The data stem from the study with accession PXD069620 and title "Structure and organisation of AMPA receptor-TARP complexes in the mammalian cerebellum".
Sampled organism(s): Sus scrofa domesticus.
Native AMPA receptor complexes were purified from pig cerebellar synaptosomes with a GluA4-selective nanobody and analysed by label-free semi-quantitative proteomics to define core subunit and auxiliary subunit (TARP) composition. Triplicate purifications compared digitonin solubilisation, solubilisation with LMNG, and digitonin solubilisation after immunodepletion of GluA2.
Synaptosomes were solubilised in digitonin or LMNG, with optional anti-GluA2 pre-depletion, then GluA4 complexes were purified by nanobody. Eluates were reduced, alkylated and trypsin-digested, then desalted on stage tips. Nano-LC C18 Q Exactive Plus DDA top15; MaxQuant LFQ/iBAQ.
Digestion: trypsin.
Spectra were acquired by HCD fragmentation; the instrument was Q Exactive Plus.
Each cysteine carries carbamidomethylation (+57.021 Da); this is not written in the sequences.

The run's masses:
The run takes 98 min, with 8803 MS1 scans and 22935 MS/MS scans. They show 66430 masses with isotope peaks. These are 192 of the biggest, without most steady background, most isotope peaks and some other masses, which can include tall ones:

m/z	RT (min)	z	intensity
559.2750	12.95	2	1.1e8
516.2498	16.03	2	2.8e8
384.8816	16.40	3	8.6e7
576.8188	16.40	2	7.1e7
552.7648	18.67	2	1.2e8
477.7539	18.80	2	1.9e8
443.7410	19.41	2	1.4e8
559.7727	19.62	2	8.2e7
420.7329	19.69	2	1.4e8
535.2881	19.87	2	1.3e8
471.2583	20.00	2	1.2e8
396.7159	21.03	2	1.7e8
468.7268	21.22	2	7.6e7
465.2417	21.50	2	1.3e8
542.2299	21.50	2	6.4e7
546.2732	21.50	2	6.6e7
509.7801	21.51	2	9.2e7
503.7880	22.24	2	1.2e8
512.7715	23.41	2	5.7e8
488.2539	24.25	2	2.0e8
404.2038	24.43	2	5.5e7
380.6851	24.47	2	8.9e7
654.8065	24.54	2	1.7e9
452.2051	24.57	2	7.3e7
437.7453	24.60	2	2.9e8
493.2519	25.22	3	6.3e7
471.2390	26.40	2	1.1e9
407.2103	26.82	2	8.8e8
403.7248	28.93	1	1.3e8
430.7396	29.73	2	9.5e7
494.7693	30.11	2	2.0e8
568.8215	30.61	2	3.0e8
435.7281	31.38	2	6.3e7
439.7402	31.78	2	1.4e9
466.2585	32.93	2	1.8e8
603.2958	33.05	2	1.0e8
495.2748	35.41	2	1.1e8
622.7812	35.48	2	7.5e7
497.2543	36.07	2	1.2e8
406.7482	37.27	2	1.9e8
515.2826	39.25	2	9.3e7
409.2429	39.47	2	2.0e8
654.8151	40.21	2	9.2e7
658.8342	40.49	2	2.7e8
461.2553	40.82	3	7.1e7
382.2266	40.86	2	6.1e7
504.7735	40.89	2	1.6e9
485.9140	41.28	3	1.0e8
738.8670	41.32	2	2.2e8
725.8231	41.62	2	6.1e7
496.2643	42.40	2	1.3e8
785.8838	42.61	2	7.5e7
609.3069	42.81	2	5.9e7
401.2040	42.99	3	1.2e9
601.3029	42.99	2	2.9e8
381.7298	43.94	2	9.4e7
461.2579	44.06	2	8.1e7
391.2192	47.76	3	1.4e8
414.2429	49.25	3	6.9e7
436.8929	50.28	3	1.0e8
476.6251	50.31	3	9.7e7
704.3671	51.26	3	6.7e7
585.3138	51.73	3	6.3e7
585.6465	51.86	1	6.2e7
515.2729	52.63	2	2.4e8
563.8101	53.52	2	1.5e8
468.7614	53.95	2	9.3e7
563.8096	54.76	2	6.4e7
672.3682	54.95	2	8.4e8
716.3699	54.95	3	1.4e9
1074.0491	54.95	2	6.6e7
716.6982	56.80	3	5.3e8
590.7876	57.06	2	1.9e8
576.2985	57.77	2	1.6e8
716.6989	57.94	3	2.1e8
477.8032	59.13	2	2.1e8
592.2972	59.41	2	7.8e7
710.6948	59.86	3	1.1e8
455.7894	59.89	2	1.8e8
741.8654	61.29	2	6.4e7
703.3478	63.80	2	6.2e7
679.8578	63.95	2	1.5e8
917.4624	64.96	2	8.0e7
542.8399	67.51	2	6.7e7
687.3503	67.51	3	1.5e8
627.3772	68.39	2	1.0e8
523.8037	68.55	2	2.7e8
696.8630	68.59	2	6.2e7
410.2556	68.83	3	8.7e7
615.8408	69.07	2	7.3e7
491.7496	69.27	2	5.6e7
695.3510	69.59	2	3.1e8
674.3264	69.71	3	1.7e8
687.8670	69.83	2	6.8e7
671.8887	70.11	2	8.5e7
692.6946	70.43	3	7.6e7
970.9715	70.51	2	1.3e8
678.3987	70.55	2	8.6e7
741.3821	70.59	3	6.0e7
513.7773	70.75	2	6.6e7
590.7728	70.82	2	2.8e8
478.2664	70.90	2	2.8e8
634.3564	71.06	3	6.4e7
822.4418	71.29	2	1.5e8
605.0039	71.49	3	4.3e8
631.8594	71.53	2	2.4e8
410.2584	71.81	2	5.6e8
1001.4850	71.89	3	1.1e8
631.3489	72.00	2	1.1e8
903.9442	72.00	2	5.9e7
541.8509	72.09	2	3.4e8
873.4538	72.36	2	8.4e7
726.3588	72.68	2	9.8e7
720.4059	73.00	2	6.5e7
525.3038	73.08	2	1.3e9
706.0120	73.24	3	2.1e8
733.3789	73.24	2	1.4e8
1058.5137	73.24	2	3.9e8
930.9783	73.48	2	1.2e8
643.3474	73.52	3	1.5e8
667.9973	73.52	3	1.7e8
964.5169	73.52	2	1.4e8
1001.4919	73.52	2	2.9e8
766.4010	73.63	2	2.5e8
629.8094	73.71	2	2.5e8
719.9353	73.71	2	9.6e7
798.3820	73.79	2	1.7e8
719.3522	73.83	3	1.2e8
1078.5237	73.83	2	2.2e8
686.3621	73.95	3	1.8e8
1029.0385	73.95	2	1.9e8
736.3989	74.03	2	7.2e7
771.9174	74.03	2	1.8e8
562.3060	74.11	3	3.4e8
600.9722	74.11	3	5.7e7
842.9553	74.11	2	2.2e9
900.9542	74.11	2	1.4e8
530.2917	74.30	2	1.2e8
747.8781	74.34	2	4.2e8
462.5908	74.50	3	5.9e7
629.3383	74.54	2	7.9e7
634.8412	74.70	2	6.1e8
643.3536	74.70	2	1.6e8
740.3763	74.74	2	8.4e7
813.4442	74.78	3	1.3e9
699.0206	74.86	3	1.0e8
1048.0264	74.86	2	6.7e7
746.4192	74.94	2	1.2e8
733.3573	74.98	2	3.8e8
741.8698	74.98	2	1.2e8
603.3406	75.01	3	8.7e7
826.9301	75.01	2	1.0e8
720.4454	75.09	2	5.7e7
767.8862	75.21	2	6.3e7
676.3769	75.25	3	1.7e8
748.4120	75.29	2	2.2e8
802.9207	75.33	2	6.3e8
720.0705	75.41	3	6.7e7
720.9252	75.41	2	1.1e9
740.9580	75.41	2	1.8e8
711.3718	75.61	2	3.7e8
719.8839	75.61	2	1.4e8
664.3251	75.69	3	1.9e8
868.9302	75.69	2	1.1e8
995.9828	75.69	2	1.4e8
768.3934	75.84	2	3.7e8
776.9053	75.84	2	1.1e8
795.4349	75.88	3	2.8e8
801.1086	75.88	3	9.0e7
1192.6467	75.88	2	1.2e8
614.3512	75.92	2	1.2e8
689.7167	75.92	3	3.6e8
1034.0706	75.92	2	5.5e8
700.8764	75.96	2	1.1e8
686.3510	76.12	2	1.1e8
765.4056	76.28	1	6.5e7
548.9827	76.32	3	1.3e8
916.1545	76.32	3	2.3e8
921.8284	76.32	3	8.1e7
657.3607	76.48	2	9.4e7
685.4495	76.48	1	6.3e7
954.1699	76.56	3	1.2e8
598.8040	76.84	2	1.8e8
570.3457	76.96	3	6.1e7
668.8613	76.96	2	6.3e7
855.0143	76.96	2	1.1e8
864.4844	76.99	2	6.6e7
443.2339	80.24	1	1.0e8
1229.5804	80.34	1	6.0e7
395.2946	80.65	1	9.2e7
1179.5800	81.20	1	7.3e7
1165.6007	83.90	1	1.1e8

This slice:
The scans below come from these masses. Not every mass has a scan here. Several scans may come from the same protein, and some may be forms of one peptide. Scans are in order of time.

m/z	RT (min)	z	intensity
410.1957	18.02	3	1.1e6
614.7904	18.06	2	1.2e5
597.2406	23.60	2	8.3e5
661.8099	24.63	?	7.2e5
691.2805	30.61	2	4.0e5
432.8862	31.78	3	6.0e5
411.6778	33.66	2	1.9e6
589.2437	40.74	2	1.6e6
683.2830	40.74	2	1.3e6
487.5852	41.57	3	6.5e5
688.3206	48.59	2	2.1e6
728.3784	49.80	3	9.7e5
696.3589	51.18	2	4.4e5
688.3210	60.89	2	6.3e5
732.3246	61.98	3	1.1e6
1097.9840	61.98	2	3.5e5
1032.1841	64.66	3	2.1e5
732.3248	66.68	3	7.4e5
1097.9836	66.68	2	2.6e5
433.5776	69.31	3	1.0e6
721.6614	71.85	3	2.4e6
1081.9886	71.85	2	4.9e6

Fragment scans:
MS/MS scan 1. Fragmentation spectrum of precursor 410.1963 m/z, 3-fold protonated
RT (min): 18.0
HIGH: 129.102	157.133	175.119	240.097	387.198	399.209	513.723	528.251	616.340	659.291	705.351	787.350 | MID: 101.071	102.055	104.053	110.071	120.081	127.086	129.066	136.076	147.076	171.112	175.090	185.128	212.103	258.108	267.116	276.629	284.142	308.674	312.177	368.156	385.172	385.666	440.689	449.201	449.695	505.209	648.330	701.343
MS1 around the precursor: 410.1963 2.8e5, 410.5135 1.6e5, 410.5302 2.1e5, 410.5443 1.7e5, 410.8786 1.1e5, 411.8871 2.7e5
Marked peaks: [(101.07, "imm Q"), (102.06, "imm E"), (104.05, "imm M"), (110.07, "imm H"), (157.13, "a2"), (175.12, "y1"), (185.13, "b2"), (240.10, "internal-EQ-H2O"), (258.11, "internal-EQ"), (312.18, "y2"), (385.17, "y6-H2O(2+)"), (385.67, "y6-NH3(2+)"), (399.21, "y3"), (449.20, "y7-H2O(2+)"), (449.70, "y7-NH3(2+)"), (513.72, "y8-H2O(2+)"), (528.25, "y4"), (659.29, "y5"), (787.35, "y6")]
Peptide matches:
1. ALEQQMESHR (firm, 99%)
From: Kinesin-like protein (KIF5C, A0A480PZV2)

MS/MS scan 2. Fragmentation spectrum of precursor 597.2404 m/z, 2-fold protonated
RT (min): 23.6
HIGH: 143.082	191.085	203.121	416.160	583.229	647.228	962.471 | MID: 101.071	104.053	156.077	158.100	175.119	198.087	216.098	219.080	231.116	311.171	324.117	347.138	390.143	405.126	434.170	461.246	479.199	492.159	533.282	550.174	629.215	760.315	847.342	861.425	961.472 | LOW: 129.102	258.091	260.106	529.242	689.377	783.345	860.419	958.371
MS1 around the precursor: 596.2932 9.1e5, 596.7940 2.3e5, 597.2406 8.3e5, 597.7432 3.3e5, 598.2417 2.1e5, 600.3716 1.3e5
Marked peaks: [(101.07, "imm Q"), (104.05, "imm M"), (156.08, "y1"), (191.09, "a2"), (198.09, "internal-QS-H2O"), (216.10, "internal-QS"), (219.08, "b2"), (258.09, "internal-PC"), (260.11, "internal-MQ"), (324.12, "y5(2+)"), (347.14, "b3"), (390.14, "y3"), (405.13, "internal-PCM[Oxidation]"), (416.16, "b4-H2O"), (434.17, "b4"), (479.20, "y8-H2O(2+)"), (492.16, "internal-PCM[Oxidation]S"), (529.24, "b5-H2O"), (550.17, "y4"), (583.23, "y5-CH4SO"), (629.22, "y5-H2O"), (647.23, "y5"), (760.32, "y6"), (783.35, "y7-CH4SO"), (847.34, "y7"), (958.37, "y8-NH3")]
Peptide matches:
1. SMQSIPCM[Oxidation]SH (firm, 99%)
From: Glutamate receptor (GRIA1, A0A8D1UTC3)

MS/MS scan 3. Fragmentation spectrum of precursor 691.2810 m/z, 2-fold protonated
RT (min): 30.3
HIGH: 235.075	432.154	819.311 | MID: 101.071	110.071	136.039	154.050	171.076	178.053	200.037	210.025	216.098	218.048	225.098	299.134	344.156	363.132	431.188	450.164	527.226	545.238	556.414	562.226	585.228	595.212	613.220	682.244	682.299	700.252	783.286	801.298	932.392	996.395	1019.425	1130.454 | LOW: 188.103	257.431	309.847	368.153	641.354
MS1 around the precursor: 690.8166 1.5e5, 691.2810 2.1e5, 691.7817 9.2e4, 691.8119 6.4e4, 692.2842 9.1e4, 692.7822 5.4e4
Marked peaks: [(101.07, "imm Q"), (110.07, "imm H"), (171.08, "b2-CH4SO"), (188.10, "internal-QS-CO"), (216.10, "internal-QS"), (225.10, "internal-SH"), (235.08, "b2"), (299.13, "b3-CH4SO"), (344.16, "y3"), (363.13, "b3"), (431.19, "y4"), (432.15, "b4-H2O"), (450.16, "b4"), (545.24, "b5-H2O"), (562.23, "y5"), (613.22, "internal-PCMSH"), (700.25, "internal-PCMSHS"), (801.30, "y7-H2O"), (819.31, "y7"), (932.39, "y8"), (1019.43, "y9"), (1130.45, "y10-NH3")]
Peptide matches:
1. SM[Oxidation]QSIPCMSHST (firm, 99%)
From: Glutamate receptor (GRIA1, A0A8D1UTC3)

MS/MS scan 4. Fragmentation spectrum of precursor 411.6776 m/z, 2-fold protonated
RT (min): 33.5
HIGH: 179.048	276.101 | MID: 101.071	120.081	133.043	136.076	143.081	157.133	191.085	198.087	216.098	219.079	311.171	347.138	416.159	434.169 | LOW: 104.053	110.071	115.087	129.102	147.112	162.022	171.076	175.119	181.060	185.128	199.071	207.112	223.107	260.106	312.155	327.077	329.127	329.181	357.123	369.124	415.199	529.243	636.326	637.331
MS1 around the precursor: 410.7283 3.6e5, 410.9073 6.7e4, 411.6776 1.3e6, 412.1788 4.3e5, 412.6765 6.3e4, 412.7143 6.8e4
Compared with scan 2, the neutral mass is about 371.13 Da lighter. The peaks in common include that scan's b2, b3 and b4. Shifted by that mass: that scan's y4 to 179.05 (y1 here), y5 to 276.10 (y2 here).
Marked peaks: [(101.07, "imm Q"), (104.05, "imm M"), (133.04, "imm C(cam)"), (179.05, "y1"), (191.09, "a2"), (198.09, "internal-QS-H2O"), (216.10, "internal-QS"), (219.08, "b2"), (260.11, "internal-MQ"), (276.10, "y2"), (311.17, "internal-QSI-H2O"), (329.13, "b3-H2O"), (329.18, "internal-QSI"), (347.14, "b3"), (416.16, "b4-H2O"), (434.17, "b4"), (529.24, "b5-H2O")]
Peptide matches:
1. SMQSIPC (firm, 98%)
From: Glutamate receptor (GRIA1, A0A8D1UTC3)

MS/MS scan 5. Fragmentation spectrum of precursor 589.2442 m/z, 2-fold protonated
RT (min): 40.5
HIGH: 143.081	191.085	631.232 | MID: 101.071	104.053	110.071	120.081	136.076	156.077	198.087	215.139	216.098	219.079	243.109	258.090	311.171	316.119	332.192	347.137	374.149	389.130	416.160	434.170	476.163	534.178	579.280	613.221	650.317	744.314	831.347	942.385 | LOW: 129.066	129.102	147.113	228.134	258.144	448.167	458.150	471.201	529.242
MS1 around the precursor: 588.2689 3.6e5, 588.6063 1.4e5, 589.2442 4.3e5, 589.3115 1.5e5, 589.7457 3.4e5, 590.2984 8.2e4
Compared with scan 2, the neutral mass is about 15.99 Da lighter. Recurring here: that scan's b2, b3, b4 and y1. Moved by the same mass, divided by the ion's charge: that scan's y3 to 374.15, y4 to 534.18, y5 to 631.23, y5(2+) to 316.12, y6 to 744.31.
Marked peaks: [(101.07, "imm Q"), (104.05, "imm M"), (110.07, "imm H"), (156.08, "y1"), (191.09, "a2"), (198.09, "internal-QS-H2O"), (216.10, "internal-QS"), (219.08, "b2"), (243.11, "y2"), (258.09, "internal-PC"), (316.12, "y5(2+)"), (347.14, "b3"), (374.15, "y3"), (389.13, "internal-PCM"), (416.16, "b4-H2O"), (434.17, "b4"), (471.20, "y8-H2O(2+)"), (476.16, "internal-PCMS"), (529.24, "b5-H2O"), (534.18, "y4"), (613.22, "y5-H2O"), (631.23, "y5"), (744.31, "y6"), (831.35, "y7"), (942.39, "y8-NH3")]
Peptide matches:
1. SMQSIPCMSH (firm, 99%)
From: Glutamate receptor (GRIA1, A0A8D1UTC3)

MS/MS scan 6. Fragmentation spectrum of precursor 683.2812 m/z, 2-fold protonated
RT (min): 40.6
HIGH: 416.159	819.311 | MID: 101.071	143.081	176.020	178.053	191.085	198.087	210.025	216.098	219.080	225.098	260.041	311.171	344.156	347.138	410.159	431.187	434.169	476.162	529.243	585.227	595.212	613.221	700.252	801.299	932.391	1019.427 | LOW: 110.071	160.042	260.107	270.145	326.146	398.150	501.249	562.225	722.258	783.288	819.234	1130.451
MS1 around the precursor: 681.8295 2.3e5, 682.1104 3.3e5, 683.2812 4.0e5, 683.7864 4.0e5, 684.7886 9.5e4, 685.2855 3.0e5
Against scan 3, this peptide measures about 16.00 Da lighter. Recurring here: scan 3's y3, y4, y5, y7, y8 and y9. Shifted by that mass: that scan's b2 to 219.08, b3 to 347.14, b4 to 434.17.
Marked peaks: [(101.07, "imm Q"), (110.07, "imm H"), (191.09, "a2"), (198.09, "internal-QS-H2O"), (216.10, "internal-QS"), (219.08, "b2"), (225.10, "internal-SH"), (260.11, "internal-MQ"), (326.15, "y3-H2O"), (344.16, "y3"), (347.14, "b3"), (410.16, "y7(2+)"), (416.16, "b4-H2O"), (431.19, "y4"), (434.17, "b4"), (476.16, "internal-PCMS"), (529.24, "b5-H2O"), (562.23, "y5"), (613.22, "internal-PCMSH"), (700.25, "internal-PCMSHS"), (722.26, "y6"), (801.30, "y7-H2O"), (819.31, "y7"), (932.39, "y8"), (1019.43, "y9"), (1130.45, "y10-NH3")]
Peptide matches:
1. SMQSIPCMSHST (firm, 99%)
From: Glutamate receptor (GRIA1, A0A8D1UTC3)

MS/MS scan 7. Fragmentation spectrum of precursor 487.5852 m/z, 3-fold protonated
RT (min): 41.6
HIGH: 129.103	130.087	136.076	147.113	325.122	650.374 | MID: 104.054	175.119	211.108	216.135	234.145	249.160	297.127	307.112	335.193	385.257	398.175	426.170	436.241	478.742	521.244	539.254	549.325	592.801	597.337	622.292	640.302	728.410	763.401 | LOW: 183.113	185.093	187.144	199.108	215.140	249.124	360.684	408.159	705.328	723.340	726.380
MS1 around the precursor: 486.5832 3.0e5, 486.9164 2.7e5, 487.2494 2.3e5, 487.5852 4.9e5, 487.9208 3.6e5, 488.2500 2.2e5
Marked peaks: [(136.08, "imm Y"), (175.12, "y1"), (249.16, "a2"), (385.26, "y3"), (592.80, "y11(2+)"), (597.34, "y5"), (726.38, "y6")]
Peptide matches:
1. YLGDASKEPDPLR (good, 90%)
From: NADH dehydrogenase [ubiquinone] 1 beta subcomplex subunit 7 (NDUFB7, F1SCH1)

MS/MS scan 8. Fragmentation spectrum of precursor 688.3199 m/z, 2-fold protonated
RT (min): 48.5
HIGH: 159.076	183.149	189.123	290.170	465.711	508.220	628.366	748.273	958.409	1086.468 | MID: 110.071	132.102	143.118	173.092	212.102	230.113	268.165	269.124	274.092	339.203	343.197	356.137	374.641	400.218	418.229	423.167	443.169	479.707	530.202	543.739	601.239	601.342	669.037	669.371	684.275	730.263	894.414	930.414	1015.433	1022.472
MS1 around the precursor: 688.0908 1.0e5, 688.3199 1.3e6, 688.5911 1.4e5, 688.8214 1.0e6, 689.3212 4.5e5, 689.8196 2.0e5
Marked peaks: [(110.07, "imm H"), (132.10, "y1"), (159.08, "internal-TG"), (173.09, "internal-AT"), (189.12, "y2"), (212.10, "internal-GAT-H2O"), (230.11, "internal-GAT"), (268.17, "internal-PLG"), (290.17, "y3"), (339.20, "internal-PLGA"), (343.20, "y4-H2O"), (356.14, "b3"), (374.64, "b7(2+)"), (400.22, "y5-H2O"), (418.23, "y5"), (423.17, "b8(2+)"), (443.17, "b4"), (479.71, "b9(2+)"), (508.22, "b10(2+)"), (543.74, "b11(2+)"), (601.24, "b6"), (628.37, "y7"), (684.28, "b7-CH4SO"), (730.26, "b7-H2O"), (748.27, "b7"), (894.41, "b9-CH4SO"), (930.41, "a9"), (958.41, "b9"), (1015.43, "b10"), (1022.47, "b11-CH4SO"), (1086.47, "b11")]
Peptide matches:
1. MSHSTGM[Oxidation]PLGATGL (firm, 99%)
From: Glutamate receptor (GRIA1, A0A8D1UTC3)

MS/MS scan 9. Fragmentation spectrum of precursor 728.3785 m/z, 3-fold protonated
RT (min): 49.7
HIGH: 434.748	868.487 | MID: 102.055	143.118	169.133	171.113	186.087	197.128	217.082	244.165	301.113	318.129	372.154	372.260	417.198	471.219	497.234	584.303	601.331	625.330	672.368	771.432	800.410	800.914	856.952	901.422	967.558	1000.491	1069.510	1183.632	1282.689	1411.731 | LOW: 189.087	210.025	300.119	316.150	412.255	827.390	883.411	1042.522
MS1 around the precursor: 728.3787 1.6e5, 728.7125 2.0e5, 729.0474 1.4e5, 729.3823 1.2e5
Marked peaks: [(102.06, "imm E"), (143.12, "a2"), (169.13, "internal-VP-CO"), (171.11, "b2"), (186.09, "internal-GQ"), (189.09, "internal-ST"), (197.13, "internal-VP"), (217.08, "internal-SE"), (244.17, "y2"), (300.12, "internal-STE-H2O"), (301.11, "internal-DGQ"), (316.15, "internal-EVS"), (318.13, "internal-STE"), (372.15, "internal-ADGQ"), (372.26, "y3"), (417.20, "internal-STEV"), (434.75, "y8(2+)"), (471.22, "b5"), (497.23, "internal-PVAND"), (584.30, "b6"), (601.33, "y5"), (625.33, "internal-PVANDK"), (672.37, "y6"), (771.43, "y7"), (800.41, "y15(2+)"), (800.91, "y15(2+) M+1"), (856.95, "y16(2+)"), (868.49, "y8"), (883.41, "b9-H2O"), (901.42, "b9"), (967.56, "y9"), (1000.49, "b10"), (1042.52, "y20(2+)"), (1069.51, "b11-H2O"), (1183.63, "y11"), (1282.69, "y12"), (1411.73, "y13")]
Peptide matches:
1. VADGQISTEVSEVPVANDKPK (firm, 99%)
From: Transporter (SLC6A1, A0A8D1C9X1)

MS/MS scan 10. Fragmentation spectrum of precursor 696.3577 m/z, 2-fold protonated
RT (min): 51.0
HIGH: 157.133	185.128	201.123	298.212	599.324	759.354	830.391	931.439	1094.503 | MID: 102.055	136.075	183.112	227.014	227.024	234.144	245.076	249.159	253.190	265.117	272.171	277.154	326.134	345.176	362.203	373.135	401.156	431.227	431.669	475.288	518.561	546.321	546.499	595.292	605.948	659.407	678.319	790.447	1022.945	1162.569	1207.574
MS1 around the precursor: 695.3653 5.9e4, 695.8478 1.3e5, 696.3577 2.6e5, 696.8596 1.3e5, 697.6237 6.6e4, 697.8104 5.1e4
Marked peaks: [(136.08, "imm Y"), (157.13, "a2"), (185.13, "b2"), (249.16, "internal-LY-CO"), (265.12, "internal-YT"), (272.17, "y2"), (277.15, "internal-LY"), (298.21, "b3"), (595.29, "y11-H2O(2+)"), (599.32, "y6"), (759.35, "y7"), (830.39, "y8"), (931.44, "y9"), (1094.50, "y10")]
Peptide matches:
1. LALYTACGGVNPR (firm, 99%)
From: Malic enzyme (A0A8D0P6J2)
Looks chimeric with: EVDEQMLAIQSK, charge 2, m/z 695.85; its peaks: y2 234.14, y3 362.20, y4 475.29, y5 546.32, y6 659.41, y7 790.45, y10 1162.57

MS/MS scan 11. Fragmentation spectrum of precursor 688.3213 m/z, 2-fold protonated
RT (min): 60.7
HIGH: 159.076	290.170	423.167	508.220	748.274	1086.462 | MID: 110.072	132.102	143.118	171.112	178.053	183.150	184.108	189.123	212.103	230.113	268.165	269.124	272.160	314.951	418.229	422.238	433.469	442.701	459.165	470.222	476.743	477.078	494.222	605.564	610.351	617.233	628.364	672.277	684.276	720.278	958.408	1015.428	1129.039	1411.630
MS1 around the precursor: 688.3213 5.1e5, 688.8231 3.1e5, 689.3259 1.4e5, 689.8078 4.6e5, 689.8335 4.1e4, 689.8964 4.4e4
The same precursor as scan 8, but 12 min later. A modification may sit on another residue here, which would move the fragments between the two sites. Shared peaks include scan 8's b10, b10(2+), b11, y1, y2, y3, y5 and y7.
Marked peaks: [(110.07, "imm H"), (132.10, "y1"), (159.08, "internal-TG"), (171.11, "y2-H2O"), (189.12, "y2"), (212.10, "internal-GAT-H2O"), (230.11, "internal-GAT"), (268.17, "internal-PLG"), (272.16, "y3-H2O"), (290.17, "y3"), (418.23, "y5"), (423.17, "b8(2+)"), (459.17, "b4"), (508.22, "b10(2+)"), (610.35, "y7-H2O"), (617.23, "b6"), (628.36, "y7"), (684.28, "b7-CH4SO"), (720.28, "a7"), (748.27, "b7"), (958.41, "b9"), (1015.43, "b10"), (1086.46, "b11")]
Peptide matches:
1. M[Oxidation]SHSTGMPLGATGL (good, 95%)
From: Glutamate receptor (GRIA1, A0A8D1UTC3)

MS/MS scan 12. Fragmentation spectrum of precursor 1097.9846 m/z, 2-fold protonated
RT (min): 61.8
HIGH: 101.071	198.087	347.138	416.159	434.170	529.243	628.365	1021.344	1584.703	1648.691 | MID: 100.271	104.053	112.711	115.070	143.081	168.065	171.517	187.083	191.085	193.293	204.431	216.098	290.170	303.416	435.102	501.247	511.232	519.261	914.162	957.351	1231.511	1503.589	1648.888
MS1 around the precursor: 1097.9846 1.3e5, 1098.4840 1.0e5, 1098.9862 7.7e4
Marked peaks: [(101.07, "imm Q"), (104.05, "imm M"), (191.09, "a2"), (198.09, "internal-QS-H2O"), (216.10, "internal-QS"), (290.17, "y3"), (347.14, "b3"), (416.16, "b4-H2O"), (434.17, "b4"), (529.24, "b5-H2O"), (628.37, "y7"), (1584.70, "y16-CH4SO")]
Peptide matches:
1. SMQSIPCM[Oxidation]SHSTGM[Oxidation]PLGATGL (good, 90%)
From: Glutamate receptor (GRIA1, A0A8D1UTC3)

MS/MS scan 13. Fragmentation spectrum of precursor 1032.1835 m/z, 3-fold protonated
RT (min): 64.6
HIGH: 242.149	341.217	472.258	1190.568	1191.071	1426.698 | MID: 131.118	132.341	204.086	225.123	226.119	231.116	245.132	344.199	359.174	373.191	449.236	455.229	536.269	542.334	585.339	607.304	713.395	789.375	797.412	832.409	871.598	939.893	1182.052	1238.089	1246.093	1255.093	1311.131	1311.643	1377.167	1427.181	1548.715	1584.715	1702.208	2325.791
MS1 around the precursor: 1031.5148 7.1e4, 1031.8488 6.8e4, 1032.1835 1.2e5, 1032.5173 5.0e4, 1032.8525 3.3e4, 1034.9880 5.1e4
Marked peaks: [(225.12, "y5(2+)"), (226.12, "internal-QP"), (231.12, "internal-VM"), (242.15, "b2"), (245.13, "internal-MI"), (341.22, "b3"), (344.20, "internal-VMI"), (359.17, "y8-H2O(2+)"), (373.19, "internal-MIQ"), (449.24, "y5"), (455.23, "b4-NH3"), (472.26, "b4"), (536.27, "y6"), (585.34, "b5"), (607.30, "y7"), (713.40, "b6"), (832.41, "y9"), (1182.05, "y23-H2O(2+)"), (1191.07, "y23(2+)"), (1246.09, "y24-H2O(2+)"), (1255.09, "y24(2+)"), (1311.64, "y25(2+)"), (1377.17, "y26(2+)"), (1426.70, "y27(2+)"), (1584.72, "y16")]
Peptide matches:
1. IQVMIQPSEDIVRPEN[Deamidated]GPEQPQASGSASK at M+1 (good, 85%)
From: Transporter (SLC6A1, A0A8D1C9X1)

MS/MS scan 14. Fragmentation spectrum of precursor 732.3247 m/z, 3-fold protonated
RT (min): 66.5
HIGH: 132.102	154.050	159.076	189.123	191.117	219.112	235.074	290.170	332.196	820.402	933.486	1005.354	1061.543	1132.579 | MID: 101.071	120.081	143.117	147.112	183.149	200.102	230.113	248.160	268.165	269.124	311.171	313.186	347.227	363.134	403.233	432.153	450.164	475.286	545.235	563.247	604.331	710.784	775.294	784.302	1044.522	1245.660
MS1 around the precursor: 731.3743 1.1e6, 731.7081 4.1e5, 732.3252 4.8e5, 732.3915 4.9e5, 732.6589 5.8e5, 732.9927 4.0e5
Compared with scan 3, this peptide measures about 813.40 Da heavier. Recurring here: that scan's b2, b3 and b4.
Marked peaks: [(101.07, "imm Q"), (132.10, "y1"), (189.12, "y2"), (230.11, "internal-GAT"), (235.07, "b2"), (268.17, "internal-PLG"), (290.17, "y3"), (363.13, "b3"), (432.15, "b4-H2O"), (450.16, "b4"), (545.24, "b5-H2O"), (563.25, "b5"), (710.78, "b13(2+)"), (775.29, "b14-H2O(2+)"), (784.30, "b14(2+)")]
Peptide matches:
1. SM[Oxidation]QSIPCMSHSTGM[Oxidation]PLGATGL (good, 90%)
2. SM[Oxidation]QSIPCM[Oxidation]SHSTGMPLGATGL (speculative, 5%)
Positional isomers that this scan does not fully resolve.
From: Glutamate receptor (GRIA1, A0A8D1UTC3)

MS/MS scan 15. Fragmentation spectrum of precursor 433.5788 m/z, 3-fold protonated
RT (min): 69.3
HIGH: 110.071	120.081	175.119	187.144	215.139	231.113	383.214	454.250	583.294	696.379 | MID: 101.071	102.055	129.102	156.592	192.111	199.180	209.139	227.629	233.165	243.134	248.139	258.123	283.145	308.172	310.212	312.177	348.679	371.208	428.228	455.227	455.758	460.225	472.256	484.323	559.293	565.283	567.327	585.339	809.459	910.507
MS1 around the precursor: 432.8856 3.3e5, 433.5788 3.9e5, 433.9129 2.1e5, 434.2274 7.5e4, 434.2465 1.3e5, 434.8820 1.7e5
Marked peaks: [(101.07, "a1"), (102.06, "imm E"), (110.07, "imm H"), (120.08, "imm F"), (156.59, "y2(2+)"), (175.12, "y1"), (187.14, "internal-IT-CO"), (192.11, "y3(2+)"), (215.14, "internal-IT"), (227.63, "y4(2+)"), (243.13, "internal-LE"), (248.14, "a2"), (258.12, "b2-H2O"), (283.15, "y5-H2O(2+)"), (312.18, "y2"), (371.21, "b3-H2O"), (383.21, "y3"), (454.25, "y4"), (455.76, "y8(2+)"), (472.26, "b4-H2O"), (565.28, "y5-H2O"), (583.29, "y5"), (585.34, "b5-H2O"), (696.38, "y6"), (809.46, "y7"), (910.51, "y8")]
Peptide matches:
1. QFITILEAAHR (firm, 99%)
From: Phosphatidylserine lipase ABHD16A (ABHD16A, A0A8D0XSH6)

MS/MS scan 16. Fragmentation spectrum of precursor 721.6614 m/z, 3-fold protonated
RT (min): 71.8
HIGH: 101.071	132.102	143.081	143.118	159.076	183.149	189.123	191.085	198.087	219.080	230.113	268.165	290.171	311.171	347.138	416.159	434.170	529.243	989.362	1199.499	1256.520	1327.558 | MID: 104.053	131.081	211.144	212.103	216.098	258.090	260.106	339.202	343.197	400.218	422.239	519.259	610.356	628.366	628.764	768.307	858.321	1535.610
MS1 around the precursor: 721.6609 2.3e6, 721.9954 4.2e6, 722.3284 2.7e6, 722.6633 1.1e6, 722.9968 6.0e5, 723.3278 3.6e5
Against scan 14, this peptide measures about 31.99 Da lighter. The peaks in common include that scan's y1, y2 and y3. Moved by the same mass, divided by the ion's charge: that scan's b14(2+) to 768.31.
Marked peaks: [(101.07, "imm Q"), (104.05, "imm M"), (131.08, "internal-TG-CO"), (132.10, "y1"), (159.08, "internal-TG"), (183.15, "internal-IP-CO"), (189.12, "y2"), (191.09, "a2"), (198.09, "internal-QS-H2O"), (211.14, "internal-IP"), (212.10, "internal-GAT-H2O"), (216.10, "internal-QS"), (219.08, "b2"), (230.11, "internal-GAT"), (258.09, "internal-PC"), (260.11, "internal-MQ"), (268.17, "internal-PLG"), (290.17, "y3"), (339.20, "internal-PLGA"), (343.20, "y4-H2O"), (347.14, "b3"), (400.22, "y5-H2O"), (416.16, "b4-H2O"), (434.17, "b4"), (529.24, "b5-H2O"), (610.36, "y7-H2O"), (628.37, "y7"), (768.31, "b14(2+)"), (1535.61, "b14")]
Peptide matches:
1. SMQSIPCMSHSTGMPLGATGL (good, 90%)
From: Glutamate receptor (GRIA1, A0A8D1UTC3)

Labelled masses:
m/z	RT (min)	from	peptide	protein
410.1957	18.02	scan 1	ALEQQMESHR	KIF5C
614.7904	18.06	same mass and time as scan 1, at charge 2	ALEQQMESHR	KIF5C
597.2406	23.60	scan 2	SMQSIPCM[Oxidation]SH	GRIA1
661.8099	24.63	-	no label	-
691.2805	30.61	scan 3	SM[Oxidation]QSIPCMSHST	GRIA1
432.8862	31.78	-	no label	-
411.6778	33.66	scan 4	SMQSIPC	GRIA1
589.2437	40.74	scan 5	SMQSIPCMSH	GRIA1
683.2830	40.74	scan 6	SMQSIPCMSHST	GRIA1
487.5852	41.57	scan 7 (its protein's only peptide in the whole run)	YLGDASKEPDPLR	NDUFB7 (rests on one peptide)
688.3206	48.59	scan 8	MSHSTGM[Oxidation]PLGATGL	GRIA1
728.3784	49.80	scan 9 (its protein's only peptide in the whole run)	VADGQISTEVSEVPVANDKPK	SLC6A1 (rests on one peptide)
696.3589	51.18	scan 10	LALYTACGGVNPR	Malic enzyme (A0A8D0P6J2)
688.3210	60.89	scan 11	M[Oxidation]SHSTGMPLGATGL	GRIA1
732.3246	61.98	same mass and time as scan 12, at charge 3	SMQSIPCM[Oxidation]SHSTGM[Oxidation]PLGATGL	GRIA1
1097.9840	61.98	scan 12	SMQSIPCM[Oxidation]SHSTGM[Oxidation]PLGATGL	GRIA1
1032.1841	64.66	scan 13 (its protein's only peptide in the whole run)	IQVMIQPSEDIVRPEN[Deamidated]GPEQPQASGSASK at M+1	SLC6A1 (rests on one peptide)
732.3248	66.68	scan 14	SM[Oxidation]QSIPCMSHSTGM[Oxidation]PLGATGL (site uncertain)	GRIA1
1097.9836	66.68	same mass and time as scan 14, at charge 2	SM[Oxidation]QSIPCMSHSTGM[Oxidation]PLGATGL (site uncertain)	GRIA1
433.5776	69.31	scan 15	QFITILEAAHR	ABHD16A
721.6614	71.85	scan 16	SMQSIPCMSHSTGMPLGATGL	GRIA1
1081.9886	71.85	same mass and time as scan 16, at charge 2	SMQSIPCMSHSTGMPLGATGL	GRIA1

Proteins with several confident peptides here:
- Scans 2, 3, 4, 5, 6, 8, 11, 12, 14 and 16: 5 peptides of Glutamate receptor (GRIA1, A0A8D1UTC3). These scans cover residues 886-906 of its 906 residues.
- Scans 9 and 13: 2 peptides of Transporter (SLC6A1, A0A8D1C9X1). These scans cover residues 8-28 and 573-601 of its 605 residues.